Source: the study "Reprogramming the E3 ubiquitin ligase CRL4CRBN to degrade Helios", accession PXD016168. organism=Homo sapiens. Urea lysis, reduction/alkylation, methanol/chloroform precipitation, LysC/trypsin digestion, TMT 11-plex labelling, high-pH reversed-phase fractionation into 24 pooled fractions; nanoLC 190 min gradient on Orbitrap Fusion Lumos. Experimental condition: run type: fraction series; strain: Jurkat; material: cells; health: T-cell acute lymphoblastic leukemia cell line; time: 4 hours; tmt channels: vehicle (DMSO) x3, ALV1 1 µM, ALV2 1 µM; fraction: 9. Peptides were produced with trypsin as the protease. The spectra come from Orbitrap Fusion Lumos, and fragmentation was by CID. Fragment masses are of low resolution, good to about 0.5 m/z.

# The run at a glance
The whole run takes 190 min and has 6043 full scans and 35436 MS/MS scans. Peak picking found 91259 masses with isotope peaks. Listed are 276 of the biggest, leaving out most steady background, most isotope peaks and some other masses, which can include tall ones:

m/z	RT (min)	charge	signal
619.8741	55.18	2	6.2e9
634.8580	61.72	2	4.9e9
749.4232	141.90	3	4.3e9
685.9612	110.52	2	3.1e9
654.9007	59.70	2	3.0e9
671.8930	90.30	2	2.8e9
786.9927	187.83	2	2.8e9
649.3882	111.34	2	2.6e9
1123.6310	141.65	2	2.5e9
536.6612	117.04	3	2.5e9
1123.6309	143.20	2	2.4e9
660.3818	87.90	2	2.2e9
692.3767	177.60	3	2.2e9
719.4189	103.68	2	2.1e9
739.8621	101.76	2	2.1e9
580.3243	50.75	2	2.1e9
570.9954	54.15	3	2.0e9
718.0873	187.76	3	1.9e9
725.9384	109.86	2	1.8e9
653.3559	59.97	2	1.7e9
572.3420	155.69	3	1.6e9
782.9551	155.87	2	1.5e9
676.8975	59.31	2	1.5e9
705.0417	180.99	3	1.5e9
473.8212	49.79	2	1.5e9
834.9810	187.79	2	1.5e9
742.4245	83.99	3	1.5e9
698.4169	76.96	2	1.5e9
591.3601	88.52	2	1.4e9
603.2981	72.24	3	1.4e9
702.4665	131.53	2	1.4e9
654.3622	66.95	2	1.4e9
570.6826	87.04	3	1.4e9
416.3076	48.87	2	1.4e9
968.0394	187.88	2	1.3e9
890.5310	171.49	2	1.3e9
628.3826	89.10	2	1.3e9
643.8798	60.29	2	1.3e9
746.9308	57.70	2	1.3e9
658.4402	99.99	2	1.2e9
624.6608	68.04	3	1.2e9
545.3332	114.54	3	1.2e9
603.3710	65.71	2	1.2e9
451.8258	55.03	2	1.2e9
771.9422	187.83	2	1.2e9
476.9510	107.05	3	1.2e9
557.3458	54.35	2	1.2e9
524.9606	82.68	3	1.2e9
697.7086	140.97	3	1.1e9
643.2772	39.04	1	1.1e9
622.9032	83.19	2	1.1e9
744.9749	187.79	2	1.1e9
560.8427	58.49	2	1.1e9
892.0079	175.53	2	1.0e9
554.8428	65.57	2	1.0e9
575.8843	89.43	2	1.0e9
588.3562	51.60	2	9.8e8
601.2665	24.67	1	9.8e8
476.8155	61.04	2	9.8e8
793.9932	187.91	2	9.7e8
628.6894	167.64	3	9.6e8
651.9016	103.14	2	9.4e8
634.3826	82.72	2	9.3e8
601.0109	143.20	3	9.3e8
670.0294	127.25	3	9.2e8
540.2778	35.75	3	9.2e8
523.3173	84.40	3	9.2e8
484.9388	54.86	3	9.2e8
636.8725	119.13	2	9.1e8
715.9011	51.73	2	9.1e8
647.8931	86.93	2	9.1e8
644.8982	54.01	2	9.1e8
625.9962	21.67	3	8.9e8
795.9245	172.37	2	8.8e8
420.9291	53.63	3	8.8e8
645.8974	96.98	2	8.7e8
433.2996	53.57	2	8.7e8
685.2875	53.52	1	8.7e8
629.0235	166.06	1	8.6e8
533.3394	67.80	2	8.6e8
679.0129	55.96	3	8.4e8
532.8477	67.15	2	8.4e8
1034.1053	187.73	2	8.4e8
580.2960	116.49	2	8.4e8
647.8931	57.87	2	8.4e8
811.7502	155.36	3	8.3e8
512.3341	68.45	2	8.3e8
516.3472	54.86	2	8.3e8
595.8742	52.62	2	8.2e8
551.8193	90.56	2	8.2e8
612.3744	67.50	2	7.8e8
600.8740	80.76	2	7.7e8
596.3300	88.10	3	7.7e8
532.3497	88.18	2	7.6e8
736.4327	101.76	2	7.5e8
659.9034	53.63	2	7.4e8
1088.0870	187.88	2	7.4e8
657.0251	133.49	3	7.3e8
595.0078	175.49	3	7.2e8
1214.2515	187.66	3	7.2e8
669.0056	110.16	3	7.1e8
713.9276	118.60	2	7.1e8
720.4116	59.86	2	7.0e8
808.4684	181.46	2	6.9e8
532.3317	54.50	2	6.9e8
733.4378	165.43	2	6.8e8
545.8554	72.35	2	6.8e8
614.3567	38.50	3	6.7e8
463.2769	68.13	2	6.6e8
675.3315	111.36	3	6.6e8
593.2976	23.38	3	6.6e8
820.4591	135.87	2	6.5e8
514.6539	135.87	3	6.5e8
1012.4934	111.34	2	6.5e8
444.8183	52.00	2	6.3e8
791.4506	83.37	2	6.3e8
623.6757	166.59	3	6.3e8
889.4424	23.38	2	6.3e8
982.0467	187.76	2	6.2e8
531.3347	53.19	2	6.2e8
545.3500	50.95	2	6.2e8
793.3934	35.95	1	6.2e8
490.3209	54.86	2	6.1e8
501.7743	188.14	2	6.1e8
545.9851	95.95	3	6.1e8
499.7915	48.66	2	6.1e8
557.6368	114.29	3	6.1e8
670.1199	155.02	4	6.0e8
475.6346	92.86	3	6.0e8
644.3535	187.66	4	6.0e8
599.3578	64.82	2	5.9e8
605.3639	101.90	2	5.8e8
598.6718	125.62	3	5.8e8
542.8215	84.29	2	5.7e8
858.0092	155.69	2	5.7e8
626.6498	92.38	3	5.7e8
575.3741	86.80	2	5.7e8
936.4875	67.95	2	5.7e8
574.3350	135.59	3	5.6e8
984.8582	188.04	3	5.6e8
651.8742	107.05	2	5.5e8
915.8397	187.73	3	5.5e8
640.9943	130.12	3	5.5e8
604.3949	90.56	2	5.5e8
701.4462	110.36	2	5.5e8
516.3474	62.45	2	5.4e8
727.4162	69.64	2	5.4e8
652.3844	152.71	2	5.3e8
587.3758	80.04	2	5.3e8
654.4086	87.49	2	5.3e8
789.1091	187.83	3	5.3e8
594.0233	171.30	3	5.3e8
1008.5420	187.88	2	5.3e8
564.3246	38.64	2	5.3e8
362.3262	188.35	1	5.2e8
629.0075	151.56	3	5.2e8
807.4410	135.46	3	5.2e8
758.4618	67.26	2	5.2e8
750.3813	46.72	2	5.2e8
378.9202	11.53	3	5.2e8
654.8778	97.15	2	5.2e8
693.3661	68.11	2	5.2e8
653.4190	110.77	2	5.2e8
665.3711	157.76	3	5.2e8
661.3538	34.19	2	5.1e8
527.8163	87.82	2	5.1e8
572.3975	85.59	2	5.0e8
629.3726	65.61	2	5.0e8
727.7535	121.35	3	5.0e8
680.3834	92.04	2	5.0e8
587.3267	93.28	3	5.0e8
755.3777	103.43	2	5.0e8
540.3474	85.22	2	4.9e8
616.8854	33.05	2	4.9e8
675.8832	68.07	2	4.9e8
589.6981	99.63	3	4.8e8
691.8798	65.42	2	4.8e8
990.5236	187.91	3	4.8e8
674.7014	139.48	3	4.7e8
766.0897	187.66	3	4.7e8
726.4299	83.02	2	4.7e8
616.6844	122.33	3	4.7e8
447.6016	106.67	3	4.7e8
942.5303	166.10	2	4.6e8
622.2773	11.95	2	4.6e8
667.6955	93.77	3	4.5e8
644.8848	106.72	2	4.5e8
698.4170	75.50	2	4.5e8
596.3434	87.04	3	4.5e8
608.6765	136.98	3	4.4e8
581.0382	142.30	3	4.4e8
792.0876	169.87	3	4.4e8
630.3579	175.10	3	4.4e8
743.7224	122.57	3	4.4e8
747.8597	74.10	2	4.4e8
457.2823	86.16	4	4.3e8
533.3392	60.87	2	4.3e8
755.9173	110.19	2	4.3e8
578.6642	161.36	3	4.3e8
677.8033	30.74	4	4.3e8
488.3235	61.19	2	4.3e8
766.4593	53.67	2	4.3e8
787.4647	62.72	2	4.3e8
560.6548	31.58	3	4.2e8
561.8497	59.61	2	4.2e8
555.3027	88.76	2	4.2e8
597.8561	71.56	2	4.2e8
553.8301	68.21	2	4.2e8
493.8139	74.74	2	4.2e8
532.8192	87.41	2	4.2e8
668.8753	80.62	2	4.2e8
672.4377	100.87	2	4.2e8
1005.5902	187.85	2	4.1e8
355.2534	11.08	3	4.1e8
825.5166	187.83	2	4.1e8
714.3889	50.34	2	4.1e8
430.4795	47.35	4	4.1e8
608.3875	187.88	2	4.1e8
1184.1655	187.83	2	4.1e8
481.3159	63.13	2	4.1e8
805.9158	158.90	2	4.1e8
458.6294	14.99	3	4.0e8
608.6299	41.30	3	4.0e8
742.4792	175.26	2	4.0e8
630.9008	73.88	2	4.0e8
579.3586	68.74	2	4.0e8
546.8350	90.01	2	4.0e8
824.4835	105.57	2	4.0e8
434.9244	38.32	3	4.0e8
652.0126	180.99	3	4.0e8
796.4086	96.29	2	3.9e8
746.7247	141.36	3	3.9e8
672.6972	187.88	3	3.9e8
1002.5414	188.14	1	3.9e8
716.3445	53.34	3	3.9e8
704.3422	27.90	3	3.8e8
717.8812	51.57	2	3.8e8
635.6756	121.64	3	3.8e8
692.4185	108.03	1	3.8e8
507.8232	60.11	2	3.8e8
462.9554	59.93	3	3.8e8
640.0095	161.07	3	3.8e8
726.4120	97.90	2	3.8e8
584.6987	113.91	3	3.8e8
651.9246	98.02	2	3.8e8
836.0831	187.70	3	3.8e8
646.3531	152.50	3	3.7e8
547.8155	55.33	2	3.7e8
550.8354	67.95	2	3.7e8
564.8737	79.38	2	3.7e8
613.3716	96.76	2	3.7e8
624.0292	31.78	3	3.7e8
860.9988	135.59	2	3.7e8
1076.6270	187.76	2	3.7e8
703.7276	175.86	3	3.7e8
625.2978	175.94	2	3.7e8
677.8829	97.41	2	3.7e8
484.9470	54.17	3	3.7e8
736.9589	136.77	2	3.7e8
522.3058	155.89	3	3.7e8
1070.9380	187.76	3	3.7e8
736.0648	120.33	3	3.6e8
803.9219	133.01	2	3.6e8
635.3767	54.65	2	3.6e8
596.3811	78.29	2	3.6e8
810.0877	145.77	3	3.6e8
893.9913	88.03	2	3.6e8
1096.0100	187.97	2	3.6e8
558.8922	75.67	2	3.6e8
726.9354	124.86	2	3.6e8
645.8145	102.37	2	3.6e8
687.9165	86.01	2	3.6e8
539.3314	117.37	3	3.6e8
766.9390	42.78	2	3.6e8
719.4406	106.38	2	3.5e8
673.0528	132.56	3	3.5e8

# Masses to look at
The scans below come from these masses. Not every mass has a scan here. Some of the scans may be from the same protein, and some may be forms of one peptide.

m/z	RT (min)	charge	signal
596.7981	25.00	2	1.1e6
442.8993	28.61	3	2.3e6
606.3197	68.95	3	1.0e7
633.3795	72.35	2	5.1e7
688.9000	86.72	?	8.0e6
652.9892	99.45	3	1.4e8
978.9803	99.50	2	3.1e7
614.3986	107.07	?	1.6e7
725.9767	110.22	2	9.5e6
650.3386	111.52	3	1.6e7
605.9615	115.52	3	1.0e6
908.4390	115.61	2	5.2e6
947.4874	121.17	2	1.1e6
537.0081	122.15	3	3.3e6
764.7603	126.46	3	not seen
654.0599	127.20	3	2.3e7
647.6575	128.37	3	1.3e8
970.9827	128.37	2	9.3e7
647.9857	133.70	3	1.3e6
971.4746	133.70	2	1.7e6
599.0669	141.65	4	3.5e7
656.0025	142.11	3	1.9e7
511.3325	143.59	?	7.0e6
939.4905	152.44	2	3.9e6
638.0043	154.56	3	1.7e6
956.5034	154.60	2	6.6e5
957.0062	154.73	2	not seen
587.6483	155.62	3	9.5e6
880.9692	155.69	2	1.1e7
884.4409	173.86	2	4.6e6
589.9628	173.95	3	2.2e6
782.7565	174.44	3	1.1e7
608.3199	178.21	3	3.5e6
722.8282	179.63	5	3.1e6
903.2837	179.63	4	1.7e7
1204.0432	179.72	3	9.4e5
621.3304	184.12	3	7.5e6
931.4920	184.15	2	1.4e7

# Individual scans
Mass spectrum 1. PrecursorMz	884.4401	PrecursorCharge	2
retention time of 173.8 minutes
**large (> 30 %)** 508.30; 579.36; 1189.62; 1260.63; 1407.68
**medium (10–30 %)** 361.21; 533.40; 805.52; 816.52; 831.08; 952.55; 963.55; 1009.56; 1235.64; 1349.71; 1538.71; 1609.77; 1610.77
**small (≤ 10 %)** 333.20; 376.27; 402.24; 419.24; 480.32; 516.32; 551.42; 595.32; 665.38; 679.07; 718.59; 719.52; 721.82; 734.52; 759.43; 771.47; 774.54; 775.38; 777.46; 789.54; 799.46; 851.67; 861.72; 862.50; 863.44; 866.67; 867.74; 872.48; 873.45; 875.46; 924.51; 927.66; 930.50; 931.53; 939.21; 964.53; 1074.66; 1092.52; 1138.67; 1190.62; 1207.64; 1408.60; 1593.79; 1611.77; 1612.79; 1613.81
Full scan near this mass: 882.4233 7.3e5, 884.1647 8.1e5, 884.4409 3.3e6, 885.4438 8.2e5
Putative IDs: {"(tmt)-MFAPEFGPENPFR": "99%"}
Fragment assignments:
m/z 333.20: a1
m/z 361.21: b1
m/z 402.24: y3-NH3
m/z 419.24: y3
m/z 480.32: a2
m/z 508.30: b2
m/z 516.32: y4-NH3
m/z 533.40: y4
m/z 551.42: a3
m/z 579.36: b3
m/z 595.32: y10^2
m/z 759.43: y6
m/z 777.46: a5
m/z 799.46: y7-NH3
m/z 805.52: b5
m/z 816.52: y7
m/z 875.46: prec-H2O^2
m/z 924.51: a6
m/z 952.55: b6
m/z 963.55: y8
m/z 964.53: y8 isotope
m/z 1009.56: b7
m/z 1074.66: y9-H2O
m/z 1092.52: y9
m/z 1189.62: y10
m/z 1190.62: y10 isotope
m/z 1207.64: a9
m/z 1235.64: b9
m/z 1260.63: y11
m/z 1349.71: b10
m/z 1407.68: y12
m/z 1408.60: y12 isotope
m/z 1593.79: b12

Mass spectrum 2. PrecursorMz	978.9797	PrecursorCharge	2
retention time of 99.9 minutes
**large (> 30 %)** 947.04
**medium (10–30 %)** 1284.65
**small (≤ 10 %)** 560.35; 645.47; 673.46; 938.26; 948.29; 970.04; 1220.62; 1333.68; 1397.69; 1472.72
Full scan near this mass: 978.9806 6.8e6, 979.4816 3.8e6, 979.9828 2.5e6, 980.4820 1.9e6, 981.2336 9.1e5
Putative IDs: {"(tmt)-TTQIPQWC(cam)VEYM(ox)R": "90%"}
Fragment assignments:
m/z 560.35: b3
m/z 645.47: a4
m/z 673.46: b4
m/z 1284.65: y9
m/z 1397.69: y10
m/z 1472.72: b10

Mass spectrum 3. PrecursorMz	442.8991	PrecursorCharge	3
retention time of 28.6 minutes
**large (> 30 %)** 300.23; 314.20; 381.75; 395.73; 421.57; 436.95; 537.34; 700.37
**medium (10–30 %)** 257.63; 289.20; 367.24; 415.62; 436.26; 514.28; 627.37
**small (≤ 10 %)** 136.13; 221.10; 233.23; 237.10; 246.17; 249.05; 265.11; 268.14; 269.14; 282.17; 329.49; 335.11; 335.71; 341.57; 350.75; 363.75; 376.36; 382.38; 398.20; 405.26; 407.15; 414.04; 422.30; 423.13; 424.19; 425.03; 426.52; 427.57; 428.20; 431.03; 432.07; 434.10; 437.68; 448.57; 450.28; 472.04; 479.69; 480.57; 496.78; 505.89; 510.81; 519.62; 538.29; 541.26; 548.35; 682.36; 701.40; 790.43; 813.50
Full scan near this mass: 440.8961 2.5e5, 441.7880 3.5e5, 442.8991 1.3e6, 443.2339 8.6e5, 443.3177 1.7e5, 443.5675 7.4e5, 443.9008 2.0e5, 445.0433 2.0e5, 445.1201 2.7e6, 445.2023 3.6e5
Putative IDs: {"(tmt)-HM(ox)IYTFGGR": "99%"}
Fragment assignments:
m/z 136.13: imm. Y
m/z 257.63: b2^2
m/z 289.20: y3
m/z 314.20: b3^2
m/z 350.75: y6^2
m/z 367.24: b1
m/z 395.73: b4^2
m/z 436.26: y4
m/z 436.95: prec-H2O^3
m/z 480.57: y8^2
m/z 514.28: b2
m/z 537.34: y5
m/z 538.29: y5 isotope
m/z 548.35: b7^2
m/z 627.37: b3
m/z 682.36: y6-H2O
m/z 700.37: y6
m/z 701.40: y6 isotope
m/z 790.43: b4
m/z 813.50: y7

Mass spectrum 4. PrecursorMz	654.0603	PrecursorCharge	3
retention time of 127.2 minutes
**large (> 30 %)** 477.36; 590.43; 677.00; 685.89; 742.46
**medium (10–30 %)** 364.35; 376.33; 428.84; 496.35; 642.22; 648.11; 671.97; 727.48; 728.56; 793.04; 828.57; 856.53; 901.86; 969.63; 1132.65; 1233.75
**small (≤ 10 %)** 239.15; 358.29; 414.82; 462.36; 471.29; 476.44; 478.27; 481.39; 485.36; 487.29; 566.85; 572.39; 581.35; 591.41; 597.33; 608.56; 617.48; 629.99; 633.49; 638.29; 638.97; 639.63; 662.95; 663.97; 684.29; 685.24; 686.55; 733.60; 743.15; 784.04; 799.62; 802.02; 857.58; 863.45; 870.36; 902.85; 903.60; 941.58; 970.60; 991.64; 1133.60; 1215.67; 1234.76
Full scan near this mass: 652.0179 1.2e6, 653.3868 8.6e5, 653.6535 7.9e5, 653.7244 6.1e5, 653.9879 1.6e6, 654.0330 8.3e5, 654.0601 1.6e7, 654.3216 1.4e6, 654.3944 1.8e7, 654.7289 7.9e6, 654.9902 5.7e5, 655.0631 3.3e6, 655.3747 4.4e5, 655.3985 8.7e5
Putative IDs: {"(tmt)-QLTLNGIYTHITK(tmt)": "99%"}
Fragment assignments:
m/z 239.15: y2^2
m/z 364.35: y4^2
m/z 376.33: y1
m/z 414.82: y5^2
m/z 428.84: b6^2
m/z 471.29: b2
m/z 476.44: b7-H2O^2
m/z 477.36: y2
m/z 478.27: y2 isotope
m/z 485.36: b7^2
m/z 496.35: y6^2
m/z 566.85: b8^2
m/z 581.35: y8^2
m/z 590.43: y3
m/z 591.41: y3 isotope
m/z 617.48: b9^2
m/z 648.11: prec-H2O^3
m/z 677.00: b10-H2O^2
m/z 685.89: b10^2
m/z 727.48: y4
m/z 728.56: y4 isotope
m/z 742.46: b11^2
m/z 793.04: b12^2 or y12-H2O^2
m/z 799.62: b5
m/z 802.02: y12^2
m/z 828.57: y5
m/z 856.53: b6
m/z 857.58: b6 isotope
m/z 969.63: b7
m/z 970.60: b7 isotope
m/z 991.64: y6
m/z 1132.65: b8
m/z 1133.60: b8 isotope
m/z 1233.75: b9
m/z 1234.76: b9 isotope

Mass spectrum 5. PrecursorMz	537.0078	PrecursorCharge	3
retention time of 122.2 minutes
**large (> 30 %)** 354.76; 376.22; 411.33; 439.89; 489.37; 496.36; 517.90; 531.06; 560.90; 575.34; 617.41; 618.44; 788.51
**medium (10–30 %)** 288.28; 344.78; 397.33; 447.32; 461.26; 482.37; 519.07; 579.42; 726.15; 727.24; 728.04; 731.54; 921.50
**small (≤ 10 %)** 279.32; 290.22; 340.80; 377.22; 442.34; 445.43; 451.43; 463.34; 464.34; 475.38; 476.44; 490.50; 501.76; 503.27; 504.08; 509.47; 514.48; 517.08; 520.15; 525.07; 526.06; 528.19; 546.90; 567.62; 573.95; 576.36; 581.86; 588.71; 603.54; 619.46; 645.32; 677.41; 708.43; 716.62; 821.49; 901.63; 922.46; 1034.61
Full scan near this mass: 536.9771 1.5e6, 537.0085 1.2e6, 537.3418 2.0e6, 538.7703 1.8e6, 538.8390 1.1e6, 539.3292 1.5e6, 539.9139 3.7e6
Putative IDs: {"(tmt)-LVHEIGLELK(tmt)": "99%"}
Fragment assignments:
m/z 290.22: b3^2
m/z 354.76: b4^2
m/z 376.22: y1
m/z 377.22: y1 isotope
m/z 411.33: b5^2
m/z 439.89: b6^2
m/z 442.34: b2
m/z 451.43: y6^2
m/z 489.37: y2
m/z 490.50: y2 isotope
m/z 496.36: b7^2
m/z 531.06: prec-H2O^3
m/z 560.90: b8^2
m/z 579.42: b3
m/z 617.41: b9^2
m/z 618.44: y3
m/z 619.46: y3 isotope
m/z 708.43: b4
m/z 731.54: y4
m/z 788.51: y5
m/z 821.49: b5
m/z 901.63: y6

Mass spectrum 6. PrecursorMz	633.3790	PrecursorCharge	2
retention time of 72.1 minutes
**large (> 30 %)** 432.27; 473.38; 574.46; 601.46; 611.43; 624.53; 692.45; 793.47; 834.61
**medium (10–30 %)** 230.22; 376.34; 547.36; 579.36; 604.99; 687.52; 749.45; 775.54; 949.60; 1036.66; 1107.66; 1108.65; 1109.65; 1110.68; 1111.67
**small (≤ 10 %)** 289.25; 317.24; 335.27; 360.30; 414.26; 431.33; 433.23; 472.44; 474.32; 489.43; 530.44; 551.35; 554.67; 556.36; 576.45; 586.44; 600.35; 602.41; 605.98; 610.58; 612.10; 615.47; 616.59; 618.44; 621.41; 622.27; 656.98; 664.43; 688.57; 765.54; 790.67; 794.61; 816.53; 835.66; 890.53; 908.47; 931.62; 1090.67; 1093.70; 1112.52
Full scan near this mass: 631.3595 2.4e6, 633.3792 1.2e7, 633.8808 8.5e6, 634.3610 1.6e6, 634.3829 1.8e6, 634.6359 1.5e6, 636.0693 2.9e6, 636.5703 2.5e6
Putative IDs: {"(tmt)-SDFLTPK(tmt)": "99%"}
Fragment assignments:
m/z 289.25: a1
m/z 317.24: b1
m/z 376.34: y1
m/z 414.26: b2-H2O
m/z 432.27: b2
m/z 433.23: b2 isotope
m/z 473.38: y2
m/z 474.32: y2 isotope
m/z 551.35: a3
m/z 556.36: y3-H2O
m/z 574.46: y3
m/z 579.36: b3
m/z 624.53: prec-H2O^2
m/z 664.43: a4
m/z 687.52: y4
m/z 688.57: y4 isotope
m/z 692.45: b4
m/z 765.54: a5
m/z 775.54: b5-H2O
m/z 793.47: b5
m/z 794.61: b5 isotope
m/z 816.53: y5-H2O
m/z 834.61: y5
m/z 835.66: y5 isotope
m/z 890.53: b6
m/z 931.62: y6-H2O
m/z 949.60: y6

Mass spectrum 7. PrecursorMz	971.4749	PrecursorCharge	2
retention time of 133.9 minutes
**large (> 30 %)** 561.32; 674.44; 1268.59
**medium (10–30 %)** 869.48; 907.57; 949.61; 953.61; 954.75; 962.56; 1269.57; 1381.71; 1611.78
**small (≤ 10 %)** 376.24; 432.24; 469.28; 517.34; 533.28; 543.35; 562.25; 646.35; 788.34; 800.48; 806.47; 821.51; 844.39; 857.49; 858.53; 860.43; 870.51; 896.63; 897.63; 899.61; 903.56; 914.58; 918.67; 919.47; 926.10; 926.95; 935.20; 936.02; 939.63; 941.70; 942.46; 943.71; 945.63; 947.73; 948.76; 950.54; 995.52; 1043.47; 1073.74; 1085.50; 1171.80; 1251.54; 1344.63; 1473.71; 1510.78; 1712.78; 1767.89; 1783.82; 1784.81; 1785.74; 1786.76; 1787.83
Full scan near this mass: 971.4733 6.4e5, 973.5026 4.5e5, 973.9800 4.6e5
Putative IDs: {"(tmt)-TTQ(deam)IPQWC(cam)VEYMR": "99%"}
Fragment assignments:
m/z 432.24: b2
m/z 469.28: y3
m/z 533.28: a3
m/z 543.35: b3-H2O
m/z 561.32: b3
m/z 562.25: b3 isotope
m/z 646.35: a4
m/z 674.44: b4
m/z 806.47: y12^2
m/z 857.49: y6
m/z 899.61: b6
m/z 962.56: prec-H2O^2
m/z 1043.47: y7
m/z 1085.50: b7
m/z 1251.54: y9-NH3
m/z 1268.59: y9
m/z 1269.57: y9 isotope
m/z 1344.63: b9
m/z 1381.71: y10
m/z 1473.71: b10
m/z 1510.78: y11
m/z 1611.78: y12
m/z 1767.89: b12

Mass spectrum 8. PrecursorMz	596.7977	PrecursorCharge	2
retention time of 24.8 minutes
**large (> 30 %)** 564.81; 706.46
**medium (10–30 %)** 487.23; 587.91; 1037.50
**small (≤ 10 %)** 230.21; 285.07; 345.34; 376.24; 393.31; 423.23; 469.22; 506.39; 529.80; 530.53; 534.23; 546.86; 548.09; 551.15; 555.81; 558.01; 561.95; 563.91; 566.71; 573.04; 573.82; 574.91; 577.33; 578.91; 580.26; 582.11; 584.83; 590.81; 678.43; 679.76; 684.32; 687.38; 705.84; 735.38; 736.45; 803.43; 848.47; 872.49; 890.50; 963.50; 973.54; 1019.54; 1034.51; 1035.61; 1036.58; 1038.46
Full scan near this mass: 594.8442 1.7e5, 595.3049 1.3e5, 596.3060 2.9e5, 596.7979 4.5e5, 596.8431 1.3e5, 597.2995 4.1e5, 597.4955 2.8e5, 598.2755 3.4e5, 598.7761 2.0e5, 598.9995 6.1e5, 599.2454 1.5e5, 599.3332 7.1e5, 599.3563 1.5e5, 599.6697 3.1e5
Putative IDs: {"(tmt)-YIAEPSM(ox)H": "99%"}
Fragment assignments:
m/z 469.22: y4-H2O
m/z 487.23: y4
m/z 506.39: b2
m/z 577.33: b3
m/z 587.91: prec-H2O^2
m/z 706.46: b4
m/z 890.50: b6
m/z 1037.50: b7
m/z 1038.46: b7 isotope

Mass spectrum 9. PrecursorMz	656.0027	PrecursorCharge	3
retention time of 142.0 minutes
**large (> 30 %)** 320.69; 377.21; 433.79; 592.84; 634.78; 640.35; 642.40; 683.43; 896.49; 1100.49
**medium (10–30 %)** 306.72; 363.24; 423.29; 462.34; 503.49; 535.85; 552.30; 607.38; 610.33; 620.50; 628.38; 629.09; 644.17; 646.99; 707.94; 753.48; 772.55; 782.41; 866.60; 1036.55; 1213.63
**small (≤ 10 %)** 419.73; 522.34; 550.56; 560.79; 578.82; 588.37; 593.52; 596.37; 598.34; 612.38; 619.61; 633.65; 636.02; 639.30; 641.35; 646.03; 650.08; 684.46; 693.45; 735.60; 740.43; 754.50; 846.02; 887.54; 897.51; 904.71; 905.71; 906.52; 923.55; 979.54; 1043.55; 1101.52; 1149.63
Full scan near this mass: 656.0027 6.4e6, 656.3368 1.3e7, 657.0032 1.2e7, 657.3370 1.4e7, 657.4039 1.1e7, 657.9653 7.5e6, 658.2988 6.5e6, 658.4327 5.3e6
Putative IDs: {"(tmt)-LC(cam)HLLGM(ox)NVMEFTR": "99%"}
Fragment assignments:
m/z 320.69: b3^2
m/z 377.21: b4^2
m/z 423.29: y3
m/z 433.79: b5^2
m/z 462.34: b6^2
m/z 522.34: y8^2
m/z 535.85: b7^2
m/z 552.30: y4
m/z 592.84: b8^2
m/z 598.34: y10-H2O^2
m/z 607.38: y10^2
m/z 612.38: a3
m/z 640.35: b3
m/z 641.35: b3 isotope
m/z 642.40: b9^2
m/z 650.08: prec-H2O^3
m/z 683.43: y5
m/z 684.46: y5 isotope
m/z 707.94: b10^2
m/z 753.48: b4
m/z 754.50: b4 isotope
m/z 772.55: b11^2
m/z 782.41: y6
m/z 846.02: b12^2
m/z 866.60: b5
m/z 887.54: b13-H2O^2
m/z 896.49: y7 or b13^2
m/z 923.55: b6
m/z 1043.55: y8
m/z 1100.49: y9
m/z 1101.52: y9 isotope
m/z 1213.63: y10

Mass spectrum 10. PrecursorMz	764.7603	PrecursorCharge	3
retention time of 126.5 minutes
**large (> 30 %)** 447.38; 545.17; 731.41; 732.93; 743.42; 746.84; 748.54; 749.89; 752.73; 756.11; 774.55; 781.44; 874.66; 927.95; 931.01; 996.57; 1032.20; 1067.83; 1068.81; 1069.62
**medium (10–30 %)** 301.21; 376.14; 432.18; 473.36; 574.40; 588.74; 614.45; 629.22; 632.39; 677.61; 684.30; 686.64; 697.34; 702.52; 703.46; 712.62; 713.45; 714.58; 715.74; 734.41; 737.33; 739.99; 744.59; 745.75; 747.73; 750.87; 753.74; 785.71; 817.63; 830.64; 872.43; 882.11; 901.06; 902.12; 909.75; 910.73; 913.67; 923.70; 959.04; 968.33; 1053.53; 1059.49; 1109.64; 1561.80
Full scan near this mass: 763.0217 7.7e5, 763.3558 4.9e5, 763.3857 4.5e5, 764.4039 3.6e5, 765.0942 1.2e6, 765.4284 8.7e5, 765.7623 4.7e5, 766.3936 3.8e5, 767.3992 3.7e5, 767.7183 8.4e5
Putative IDs: {"(tmt)-AMLSVPQC(cam)FVRPTEAK(tmt)": "99%"}
Fragment assignments:
m/z 301.21: b1
m/z 376.14: y1
m/z 432.18: b2
m/z 447.38: y2
m/z 545.17: b3
m/z 588.74: y8^2
m/z 614.45: b4-H2O
m/z 632.39: b4 or b9^2
m/z 677.61: y4
m/z 713.45: b5-H2O
m/z 731.41: b5
m/z 732.93: y10^2
m/z 774.55: y5
m/z 781.44: y11^2
m/z 874.66: y13^2
m/z 913.67: y6-NH3
m/z 923.70: b14^2
m/z 931.01: y14^2
m/z 959.04: b15^2
m/z 996.57: y15^2
m/z 1561.80: y11

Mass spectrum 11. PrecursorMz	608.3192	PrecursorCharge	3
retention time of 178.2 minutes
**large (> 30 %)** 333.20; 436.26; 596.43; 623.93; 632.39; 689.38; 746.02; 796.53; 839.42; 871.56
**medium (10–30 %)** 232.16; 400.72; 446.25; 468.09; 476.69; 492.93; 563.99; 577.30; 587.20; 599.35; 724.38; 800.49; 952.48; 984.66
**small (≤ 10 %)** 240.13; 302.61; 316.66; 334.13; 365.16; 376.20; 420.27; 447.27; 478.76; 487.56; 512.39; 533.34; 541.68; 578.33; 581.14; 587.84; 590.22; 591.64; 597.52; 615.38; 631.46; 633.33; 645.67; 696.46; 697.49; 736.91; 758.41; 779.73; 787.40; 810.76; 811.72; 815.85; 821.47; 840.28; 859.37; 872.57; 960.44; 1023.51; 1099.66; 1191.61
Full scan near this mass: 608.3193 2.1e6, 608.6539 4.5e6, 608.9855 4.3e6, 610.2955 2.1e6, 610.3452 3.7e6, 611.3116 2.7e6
Putative IDs: {"(tmt)-M(ox)VGVPAALDM(ox)MLTGR": "98%"}
Fragment assignments:
m/z 232.16: y2
m/z 333.20: y3
m/z 400.72: b6^2
m/z 420.27: y7^2
m/z 436.26: b7^2
m/z 446.25: y4
m/z 447.27: y4 isotope
m/z 476.69: y8^2
m/z 492.93: b8^2
m/z 512.39: y9^2
m/z 533.34: b3
m/z 577.30: y5
m/z 578.33: y5 isotope
m/z 596.43: y11^2
m/z 623.93: b10^2
m/z 632.39: b4
m/z 633.33: b4 isotope
m/z 689.38: b11^2
m/z 724.38: y6
m/z 736.91: b12-H2O^2
m/z 746.02: b12^2
m/z 787.40: b13-H2O^2
m/z 796.53: b13^2
m/z 800.49: b6
m/z 839.42: y7
m/z 840.28: y7 isotope
m/z 871.56: b7
m/z 872.57: b7 isotope
m/z 952.48: y8
m/z 984.66: b8
m/z 1023.51: y9
m/z 1099.66: b9
m/z 1191.61: y11

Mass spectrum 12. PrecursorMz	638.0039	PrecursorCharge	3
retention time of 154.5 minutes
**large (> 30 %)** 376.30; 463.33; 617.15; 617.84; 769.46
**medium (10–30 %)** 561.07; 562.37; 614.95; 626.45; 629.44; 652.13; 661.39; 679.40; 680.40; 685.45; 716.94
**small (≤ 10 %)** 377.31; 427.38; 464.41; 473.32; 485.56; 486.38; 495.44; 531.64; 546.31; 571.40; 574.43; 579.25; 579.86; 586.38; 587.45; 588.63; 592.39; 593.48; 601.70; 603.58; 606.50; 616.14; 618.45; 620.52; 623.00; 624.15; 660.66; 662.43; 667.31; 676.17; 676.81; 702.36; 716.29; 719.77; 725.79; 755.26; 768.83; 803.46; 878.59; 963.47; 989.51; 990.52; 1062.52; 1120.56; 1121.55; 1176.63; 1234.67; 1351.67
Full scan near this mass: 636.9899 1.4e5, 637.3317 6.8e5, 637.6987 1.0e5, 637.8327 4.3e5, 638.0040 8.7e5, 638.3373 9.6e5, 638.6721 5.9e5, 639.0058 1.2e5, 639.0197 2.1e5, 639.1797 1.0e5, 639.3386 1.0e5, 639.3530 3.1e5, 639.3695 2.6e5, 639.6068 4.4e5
Putative IDs: {"(tmt)-ISDDITDMISESK(tmt)": "90%"}
Fragment assignments:
m/z 376.30: y1
m/z 377.31: y1 isotope
m/z 463.33: y2
m/z 464.41: y2 isotope
m/z 495.44: b7^2
m/z 561.07: b8^2
m/z 574.43: y3-H2O
m/z 592.39: y3
m/z 617.15: b9^2
m/z 652.13: b10-H2O^2
m/z 679.40: y4
m/z 680.40: y4 isotope
m/z 989.51: b7
m/z 1120.56: b8

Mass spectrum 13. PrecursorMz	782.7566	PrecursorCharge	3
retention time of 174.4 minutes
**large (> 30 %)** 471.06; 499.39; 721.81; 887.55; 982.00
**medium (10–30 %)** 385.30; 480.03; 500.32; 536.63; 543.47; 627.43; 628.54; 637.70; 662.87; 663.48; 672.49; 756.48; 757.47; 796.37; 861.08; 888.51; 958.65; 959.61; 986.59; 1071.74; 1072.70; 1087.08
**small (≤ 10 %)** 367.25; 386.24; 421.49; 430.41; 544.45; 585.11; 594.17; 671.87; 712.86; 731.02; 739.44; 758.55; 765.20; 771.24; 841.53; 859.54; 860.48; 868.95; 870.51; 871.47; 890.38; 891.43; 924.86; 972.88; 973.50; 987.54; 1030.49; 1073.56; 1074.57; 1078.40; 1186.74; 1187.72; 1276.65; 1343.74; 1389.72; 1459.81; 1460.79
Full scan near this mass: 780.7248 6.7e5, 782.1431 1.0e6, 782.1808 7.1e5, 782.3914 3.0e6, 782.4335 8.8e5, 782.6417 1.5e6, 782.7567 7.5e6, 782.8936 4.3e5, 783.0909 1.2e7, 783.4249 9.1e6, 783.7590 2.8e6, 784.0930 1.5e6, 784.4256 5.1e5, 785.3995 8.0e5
Putative IDs: {"(tmt)-SLISQTVIDSSVMEQNPLR": "99%"}
Fragment assignments:
m/z 367.25: y3-H2O
m/z 385.30: y3
m/z 386.24: y3 isotope
m/z 430.41: b2
m/z 480.03: b7^2
m/z 499.39: y4
m/z 500.32: y4 isotope
m/z 543.47: b3
m/z 544.45: b3 isotope
m/z 585.11: b9-H2O^2
m/z 594.17: b9^2
m/z 627.43: y5
m/z 637.70: b10^2
m/z 671.87: b11-H2O^2
m/z 721.81: b12-H2O^2
m/z 739.44: y6-NH3
m/z 756.48: y6
m/z 757.47: y6 isotope
m/z 758.55: b5
m/z 796.37: b13^2
m/z 841.53: b6-H2O
m/z 859.54: b6
m/z 860.48: b14^2
m/z 870.51: y7-NH3
m/z 871.47: y7-NH3 isotope
m/z 887.55: y7
m/z 888.51: y7 isotope
m/z 958.65: b7
m/z 959.61: b7 isotope
m/z 982.00: b16^2
m/z 986.59: y8
m/z 987.54: y8 isotope
m/z 1071.74: b8
m/z 1072.70: b8 isotope
m/z 1186.74: b9
m/z 1187.72: b9 isotope
m/z 1459.81: b12

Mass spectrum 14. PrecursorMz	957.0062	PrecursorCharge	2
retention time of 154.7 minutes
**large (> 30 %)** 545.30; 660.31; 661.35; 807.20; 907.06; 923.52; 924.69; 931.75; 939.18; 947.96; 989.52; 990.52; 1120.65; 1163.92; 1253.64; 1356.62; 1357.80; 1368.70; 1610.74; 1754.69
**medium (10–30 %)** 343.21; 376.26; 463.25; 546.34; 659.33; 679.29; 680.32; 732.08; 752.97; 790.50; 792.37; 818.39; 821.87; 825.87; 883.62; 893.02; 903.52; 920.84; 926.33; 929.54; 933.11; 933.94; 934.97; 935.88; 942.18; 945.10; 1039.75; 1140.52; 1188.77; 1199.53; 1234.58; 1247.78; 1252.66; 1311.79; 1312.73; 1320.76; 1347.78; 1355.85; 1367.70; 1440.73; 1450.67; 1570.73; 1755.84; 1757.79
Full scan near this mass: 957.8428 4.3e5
Putative IDs: {"(tmt)-ISDDITDMISESK(tmt) selected as M+1": "99%"}
Fragment assignments:
m/z 343.21: b1
m/z 376.26: y1
m/z 463.25: y2
m/z 545.30: b3
m/z 546.34: b3 isotope
m/z 660.31: b4
m/z 661.35: y4-H2O
m/z 679.29: y4
m/z 792.37: y5
m/z 923.52: y6
m/z 989.52: b7
m/z 1120.65: b8
m/z 1234.58: y9-H2O
m/z 1252.66: y9
m/z 1320.76: b10
m/z 1367.70: y10

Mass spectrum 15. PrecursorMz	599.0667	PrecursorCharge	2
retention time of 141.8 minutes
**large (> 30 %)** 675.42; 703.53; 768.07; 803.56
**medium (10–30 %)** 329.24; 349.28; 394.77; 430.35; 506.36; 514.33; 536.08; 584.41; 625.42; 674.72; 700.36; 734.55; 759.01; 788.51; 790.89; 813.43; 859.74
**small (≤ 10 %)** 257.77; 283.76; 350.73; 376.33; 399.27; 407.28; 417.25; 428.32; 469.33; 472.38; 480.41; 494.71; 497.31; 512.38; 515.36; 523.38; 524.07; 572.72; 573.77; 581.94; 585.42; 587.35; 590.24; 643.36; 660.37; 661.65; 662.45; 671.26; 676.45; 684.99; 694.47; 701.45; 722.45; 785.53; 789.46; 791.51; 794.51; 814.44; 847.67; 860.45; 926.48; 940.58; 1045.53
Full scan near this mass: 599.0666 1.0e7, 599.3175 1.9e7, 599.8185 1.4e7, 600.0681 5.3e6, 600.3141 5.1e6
Putative IDs: not identified

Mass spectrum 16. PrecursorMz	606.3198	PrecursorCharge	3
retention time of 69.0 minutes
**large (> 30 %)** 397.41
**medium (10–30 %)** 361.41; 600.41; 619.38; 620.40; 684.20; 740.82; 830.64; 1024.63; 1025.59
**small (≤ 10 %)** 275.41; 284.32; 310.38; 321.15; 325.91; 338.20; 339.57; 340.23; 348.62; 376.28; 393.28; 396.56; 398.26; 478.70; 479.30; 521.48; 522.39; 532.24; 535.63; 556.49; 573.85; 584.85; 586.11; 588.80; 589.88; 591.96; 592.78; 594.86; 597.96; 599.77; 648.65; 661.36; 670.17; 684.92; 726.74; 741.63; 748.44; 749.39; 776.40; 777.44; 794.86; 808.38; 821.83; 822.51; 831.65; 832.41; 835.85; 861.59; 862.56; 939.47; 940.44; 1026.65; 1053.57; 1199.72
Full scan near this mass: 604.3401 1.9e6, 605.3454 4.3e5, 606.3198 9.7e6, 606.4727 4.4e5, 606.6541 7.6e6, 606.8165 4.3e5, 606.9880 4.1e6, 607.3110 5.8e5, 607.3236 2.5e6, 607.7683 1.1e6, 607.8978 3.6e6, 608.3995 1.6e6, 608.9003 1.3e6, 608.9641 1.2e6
Putative IDs: {"(tmt)-YREDYIEPALYR": "99%"}
Fragment assignments:
m/z 275.41: b2^2
m/z 310.38: y5^2
m/z 397.41: b4^2
m/z 521.48: a2
m/z 535.63: b6^2
m/z 599.77: b7^2
m/z 619.38: y5
m/z 648.65: b8^2
m/z 684.20: b9^2
m/z 740.82: b10^2
m/z 748.44: y6
m/z 776.40: b4-NH3
m/z 861.59: y7
m/z 939.47: b5-NH3
m/z 1024.63: y8

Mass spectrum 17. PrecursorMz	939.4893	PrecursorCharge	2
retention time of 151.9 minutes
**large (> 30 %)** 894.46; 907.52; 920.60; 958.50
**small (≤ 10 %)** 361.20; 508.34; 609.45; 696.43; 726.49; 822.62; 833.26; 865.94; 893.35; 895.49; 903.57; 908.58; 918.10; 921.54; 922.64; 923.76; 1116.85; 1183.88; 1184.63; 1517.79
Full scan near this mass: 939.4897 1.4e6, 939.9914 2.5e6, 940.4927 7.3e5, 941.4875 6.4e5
Putative IDs: {"(tmt)-MFTSM(ox)DPPPVELIR": "90%"}
Fragment assignments:
m/z 508.34: b2
m/z 696.43: b4
m/z 726.49: y6
m/z 920.60: y8
m/z 921.54: y8 isotope
m/z 958.50: b6

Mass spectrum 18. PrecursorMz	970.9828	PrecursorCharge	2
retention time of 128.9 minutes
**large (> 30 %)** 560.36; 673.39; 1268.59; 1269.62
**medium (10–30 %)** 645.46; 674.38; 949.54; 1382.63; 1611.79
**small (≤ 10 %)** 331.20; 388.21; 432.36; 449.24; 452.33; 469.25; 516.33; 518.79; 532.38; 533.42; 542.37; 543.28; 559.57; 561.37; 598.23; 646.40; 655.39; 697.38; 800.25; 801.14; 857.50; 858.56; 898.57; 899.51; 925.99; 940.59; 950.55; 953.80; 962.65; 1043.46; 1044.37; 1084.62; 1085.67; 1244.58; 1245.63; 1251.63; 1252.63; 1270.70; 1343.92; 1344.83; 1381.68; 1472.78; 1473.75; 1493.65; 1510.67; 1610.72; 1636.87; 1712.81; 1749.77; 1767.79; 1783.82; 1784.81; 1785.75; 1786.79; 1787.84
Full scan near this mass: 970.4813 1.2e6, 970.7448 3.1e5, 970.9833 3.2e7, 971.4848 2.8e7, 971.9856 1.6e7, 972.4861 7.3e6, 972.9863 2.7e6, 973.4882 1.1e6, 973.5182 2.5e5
Against scan 7, the neutral mass is about 0.98 Da lighter. Shared peaks include scan 7's b2, y3, y6, y9 and y10.
Putative IDs: {"(tmt)-TTQIPQWC(cam)VEYMR": "99%"}
Fragment assignments:
m/z 331.20: b1
m/z 432.36: b2
m/z 469.25: y3
m/z 532.38: a3
m/z 542.37: b3-H2O
m/z 560.36: b3
m/z 561.37: b3 isotope
m/z 598.23: y4
m/z 645.46: a4
m/z 655.39: b4-H2O
m/z 673.39: b4
m/z 674.38: b4 isotope
m/z 697.38: y5
m/z 857.50: y6
m/z 898.57: b6
m/z 899.51: b6 isotope
m/z 1084.62: b7
m/z 1244.58: b8
m/z 1251.63: y9-NH3
m/z 1268.59: y9
m/z 1381.68: y10
m/z 1472.78: b10

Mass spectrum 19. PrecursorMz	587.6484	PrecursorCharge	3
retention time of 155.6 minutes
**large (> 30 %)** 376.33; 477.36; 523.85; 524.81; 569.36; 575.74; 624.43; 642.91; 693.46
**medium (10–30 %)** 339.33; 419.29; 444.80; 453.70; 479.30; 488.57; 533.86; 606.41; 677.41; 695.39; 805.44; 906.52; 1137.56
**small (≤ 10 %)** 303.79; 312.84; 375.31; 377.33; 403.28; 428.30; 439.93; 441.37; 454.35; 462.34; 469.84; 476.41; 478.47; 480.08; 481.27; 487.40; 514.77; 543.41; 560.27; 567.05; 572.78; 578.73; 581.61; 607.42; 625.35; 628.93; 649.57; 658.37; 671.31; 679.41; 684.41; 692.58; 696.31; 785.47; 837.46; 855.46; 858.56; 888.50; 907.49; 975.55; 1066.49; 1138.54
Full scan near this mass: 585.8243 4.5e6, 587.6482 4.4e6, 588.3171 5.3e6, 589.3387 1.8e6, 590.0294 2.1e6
Putative IDs: {"(tmt)-ELADFTC(cam)AFTK(tmt)": "99%"}
Fragment assignments:
m/z 312.84: y3^2
m/z 376.33: y1
m/z 377.33: y1 isotope
m/z 403.28: b5^2
m/z 419.29: y5-H2O^2
m/z 428.30: y5^2
m/z 444.80: b6-H2O^2
m/z 453.70: b6^2
m/z 477.36: y2
m/z 478.47: y2 isotope
m/z 533.86: b7^2
m/z 543.41: b3
m/z 560.27: b8-H2O^2
m/z 569.36: b8^2
m/z 581.61: prec-H2O^3
m/z 606.41: y3-H2O
m/z 624.43: y3
m/z 625.35: y3 isotope
m/z 642.91: b9^2
m/z 658.37: b4
m/z 677.41: y4-H2O
m/z 684.41: b10-H2O^2
m/z 693.46: b10^2
m/z 695.39: y4
m/z 696.31: y4 isotope
m/z 805.44: b5
m/z 837.46: y5-H2O
m/z 855.46: y5
m/z 888.50: b6-H2O
m/z 906.52: b6
m/z 907.49: b6 isotope
m/z 1066.49: b7
m/z 1137.56: b8
m/z 1138.54: b8 isotope

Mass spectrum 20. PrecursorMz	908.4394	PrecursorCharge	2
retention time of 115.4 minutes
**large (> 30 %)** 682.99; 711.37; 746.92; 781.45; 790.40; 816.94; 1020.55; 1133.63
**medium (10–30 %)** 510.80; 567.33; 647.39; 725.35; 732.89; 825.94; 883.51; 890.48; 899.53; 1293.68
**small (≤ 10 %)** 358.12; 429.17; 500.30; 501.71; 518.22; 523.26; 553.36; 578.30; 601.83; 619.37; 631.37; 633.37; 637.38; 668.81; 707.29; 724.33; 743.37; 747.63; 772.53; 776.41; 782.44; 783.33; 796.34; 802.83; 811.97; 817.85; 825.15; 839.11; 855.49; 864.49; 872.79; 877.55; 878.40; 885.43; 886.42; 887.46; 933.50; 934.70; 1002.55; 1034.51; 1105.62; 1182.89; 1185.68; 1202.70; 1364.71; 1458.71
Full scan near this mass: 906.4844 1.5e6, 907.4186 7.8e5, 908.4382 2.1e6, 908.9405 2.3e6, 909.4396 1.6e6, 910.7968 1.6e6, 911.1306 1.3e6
Putative IDs: {"(tmt)-QFNYTHIC(cam)AGASAF": "99%"}
Fragment assignments:
m/z 358.12: b1
m/z 523.26: y6
m/z 567.33: b7^2
m/z 619.37: b3
m/z 647.39: b8^2 or y12-H2O^2
m/z 682.99: b9^2
m/z 711.37: b10^2
m/z 746.92: b11^2
m/z 782.44: b4
m/z 783.33: b4 isotope
m/z 790.40: b12^2
m/z 796.34: y8
m/z 825.94: b13^2
m/z 855.49: a5
m/z 883.51: b5
m/z 899.53: prec-H2O^2
m/z 933.50: y9
m/z 1002.55: b6-H2O
m/z 1020.55: b6
m/z 1034.51: y10
m/z 1105.62: a7
m/z 1133.63: b7
m/z 1293.68: b8
m/z 1364.71: b9
m/z 1458.71: y13

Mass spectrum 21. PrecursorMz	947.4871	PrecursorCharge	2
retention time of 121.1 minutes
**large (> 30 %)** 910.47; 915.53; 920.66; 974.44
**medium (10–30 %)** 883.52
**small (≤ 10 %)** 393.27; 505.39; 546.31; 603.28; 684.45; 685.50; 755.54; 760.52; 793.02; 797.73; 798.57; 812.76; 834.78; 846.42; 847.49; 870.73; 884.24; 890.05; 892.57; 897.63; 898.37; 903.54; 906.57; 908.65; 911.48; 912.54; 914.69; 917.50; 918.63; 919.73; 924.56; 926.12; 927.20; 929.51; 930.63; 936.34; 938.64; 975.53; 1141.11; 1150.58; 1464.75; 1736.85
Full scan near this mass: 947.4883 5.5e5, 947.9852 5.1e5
Putative IDs: {"(tmt)-M(ox)FTSM(ox)DPPPVELIR": "60%"}
Fragment assignments:
m/z 920.66: y8
m/z 974.44: b6
m/z 975.53: b6 isotope

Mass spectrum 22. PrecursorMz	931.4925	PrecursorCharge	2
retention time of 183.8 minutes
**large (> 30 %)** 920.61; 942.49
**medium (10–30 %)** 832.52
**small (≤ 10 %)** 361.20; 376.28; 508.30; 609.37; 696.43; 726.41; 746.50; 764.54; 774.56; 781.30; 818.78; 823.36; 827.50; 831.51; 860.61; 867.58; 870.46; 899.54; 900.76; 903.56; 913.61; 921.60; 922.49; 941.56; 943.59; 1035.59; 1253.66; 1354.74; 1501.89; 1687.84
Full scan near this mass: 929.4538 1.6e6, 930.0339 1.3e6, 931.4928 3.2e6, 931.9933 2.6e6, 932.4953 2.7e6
Compared with scan 17, the neutral mass is about 15.99 Da lighter. Shared peaks include scan 17's b2, b4, y6 and y8. Moved by the same mass: that scan's b6 to 942.49.
Putative IDs: {"(tmt)-MFTSMDPPPVELIR": "99%"}
Fragment assignments:
m/z 361.20: b1
m/z 508.30: b2
m/z 609.37: b3
m/z 696.43: b4
m/z 726.41: y6
m/z 827.50: b5
m/z 903.56: y8-NH3
m/z 920.61: y8
m/z 921.60: y8 isotope
m/z 942.49: b6
m/z 943.59: b6 isotope

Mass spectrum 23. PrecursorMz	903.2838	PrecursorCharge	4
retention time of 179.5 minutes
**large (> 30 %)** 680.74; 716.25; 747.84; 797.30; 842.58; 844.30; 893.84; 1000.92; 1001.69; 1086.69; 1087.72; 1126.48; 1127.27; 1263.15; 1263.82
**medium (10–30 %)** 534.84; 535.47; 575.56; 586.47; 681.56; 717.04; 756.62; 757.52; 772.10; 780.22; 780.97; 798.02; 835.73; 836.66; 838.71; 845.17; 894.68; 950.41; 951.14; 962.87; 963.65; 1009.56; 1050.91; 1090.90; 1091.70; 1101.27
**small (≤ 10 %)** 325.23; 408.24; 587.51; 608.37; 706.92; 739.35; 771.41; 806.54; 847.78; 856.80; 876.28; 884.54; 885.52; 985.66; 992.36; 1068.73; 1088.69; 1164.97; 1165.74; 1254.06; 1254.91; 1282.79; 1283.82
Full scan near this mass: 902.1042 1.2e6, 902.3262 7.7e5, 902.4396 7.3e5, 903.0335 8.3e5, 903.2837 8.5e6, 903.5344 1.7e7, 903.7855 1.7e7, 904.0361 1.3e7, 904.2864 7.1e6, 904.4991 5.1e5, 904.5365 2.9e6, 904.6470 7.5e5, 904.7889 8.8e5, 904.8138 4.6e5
Putative IDs: {"(tmt)-IIQTAQTTPVQTVTIVQQAPLGQHQLPIK(tmt)": "99%"}
Fragment assignments:
m/z 575.56: y8^2
m/z 586.47: y3
m/z 587.51: y3 isotope
m/z 680.74: y10^2
m/z 716.25: y11^2
m/z 756.62: b5
m/z 757.52: b5 isotope
m/z 780.22: y12^2
m/z 842.58: y21^3
m/z 844.30: y13^2
m/z 847.78: b14-H2O^2
m/z 884.54: b6
m/z 893.84: y14^2
m/z 950.41: y15^2
m/z 962.87: b16^2
m/z 985.66: b7
m/z 1000.92: y16^2
m/z 1068.73: b8-H2O
m/z 1086.69: b8
m/z 1087.72: b8 isotope
m/z 1090.90: b18^2
m/z 1091.70: y18-H2O^2
m/z 1126.48: b19^2
m/z 1164.97: y19^2
m/z 1263.15: y21^2 or y9
m/z 1282.79: b10
m/z 1283.82: b10 isotope

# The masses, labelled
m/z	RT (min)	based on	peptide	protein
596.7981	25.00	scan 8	(tmt)-YIAEPSM(ox)H	CDC40
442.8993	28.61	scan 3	(tmt)-HM(ox)IYTFGGR	MKLN1
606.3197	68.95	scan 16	(tmt)-YREDYIEPALYR	KDM4A
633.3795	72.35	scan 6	(tmt)-SDFLTPK(tmt)	KIN
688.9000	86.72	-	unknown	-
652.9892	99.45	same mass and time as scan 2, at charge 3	(tmt)-TTQIPQWC(cam)VEYM(ox)R	DHX15
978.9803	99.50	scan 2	(tmt)-TTQIPQWC(cam)VEYM(ox)R	DHX15
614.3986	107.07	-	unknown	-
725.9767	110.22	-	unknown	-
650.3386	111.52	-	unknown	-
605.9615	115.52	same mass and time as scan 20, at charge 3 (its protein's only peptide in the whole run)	(tmt)-QFNYTHIC(cam)AGASAF	ETFA (rests on one peptide)
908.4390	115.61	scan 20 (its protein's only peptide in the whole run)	(tmt)-QFNYTHIC(cam)AGASAF	ETFA (rests on one peptide)
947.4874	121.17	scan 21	(tmt)-M(ox)FTSM(ox)DPPPVELIR (uncertain)	NELFCD, if the peptide is right
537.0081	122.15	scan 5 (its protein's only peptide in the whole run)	(tmt)-LVHEIGLELK(tmt)	TRUB2 (rests on one peptide)
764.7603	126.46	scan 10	(tmt)-AMLSVPQC(cam)FVRPTEAK(tmt)	DHX15
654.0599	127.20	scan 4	(tmt)-QLTLNGIYTHITK(tmt)	FOXK2
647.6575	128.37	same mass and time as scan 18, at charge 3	(tmt)-TTQIPQWC(cam)VEYMR	DHX15
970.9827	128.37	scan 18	(tmt)-TTQIPQWC(cam)VEYMR	DHX15
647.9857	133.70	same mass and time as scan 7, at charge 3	(tmt)-TTQ(deam)IPQWC(cam)VEYMR	DHX15
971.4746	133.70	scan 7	(tmt)-TTQ(deam)IPQWC(cam)VEYMR	DHX15
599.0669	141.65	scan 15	unknown	-
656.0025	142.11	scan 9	(tmt)-LC(cam)HLLGM(ox)NVMEFTR	MYH10
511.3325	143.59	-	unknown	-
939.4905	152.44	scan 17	(tmt)-MFTSM(ox)DPPPVELIR	NELFCD
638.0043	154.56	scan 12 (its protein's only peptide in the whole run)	(tmt)-ISDDITDMISESK(tmt)	ZGRF1 (rests on one peptide)
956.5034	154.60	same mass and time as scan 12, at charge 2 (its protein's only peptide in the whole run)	(tmt)-ISDDITDMISESK(tmt)	ZGRF1 (rests on one peptide)
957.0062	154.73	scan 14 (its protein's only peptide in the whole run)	(tmt)-ISDDITDMISESK(tmt) selected as M+1	ZGRF1 (rests on one peptide)
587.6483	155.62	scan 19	(tmt)-ELADFTC(cam)AFTK(tmt)	EME1
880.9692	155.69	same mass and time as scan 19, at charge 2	(tmt)-ELADFTC(cam)AFTK(tmt)	EME1
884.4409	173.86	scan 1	(tmt)-MFAPEFGPENPFR	CDC40
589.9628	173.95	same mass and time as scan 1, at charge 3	(tmt)-MFAPEFGPENPFR	CDC40
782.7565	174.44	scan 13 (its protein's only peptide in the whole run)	(tmt)-SLISQTVIDSSVMEQNPLR	PTAR1 (rests on one peptide)
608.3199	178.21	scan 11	(tmt)-M(ox)VGVPAALDM(ox)MLTGR	HADHA
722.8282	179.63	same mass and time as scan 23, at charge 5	(tmt)-IIQTAQTTPVQTVTIVQQAPLGQHQLPIK(tmt)	FOXK2
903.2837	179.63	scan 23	(tmt)-IIQTAQTTPVQTVTIVQQAPLGQHQLPIK(tmt)	FOXK2
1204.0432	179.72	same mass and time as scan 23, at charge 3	(tmt)-IIQTAQTTPVQTVTIVQQAPLGQHQLPIK(tmt)	FOXK2
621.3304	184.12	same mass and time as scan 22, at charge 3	(tmt)-MFTSMDPPPVELIR	NELFCD
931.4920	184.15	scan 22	(tmt)-MFTSMDPPPVELIR	NELFCD

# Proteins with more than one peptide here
- Scans 1 and 8: 2 peptides of Pre-mRNA-processing factor 17 (CDC40, O60508). These scans cover residues 88-100 and 455-462 of its 579 residues.
- Scans 2, 7, 10 and 18: 2 peptides of ATP-dependent RNA helicase DHX15 (DHX15, O43143). These scans cover residues 167-179 and 592-607 of its 795 residues.
- Scans 4 and 23: 2 peptides of Forkhead box protein K2 (FOXK2, Q01167). These scans cover residues 278-290 and 545-573 of its 660 residues.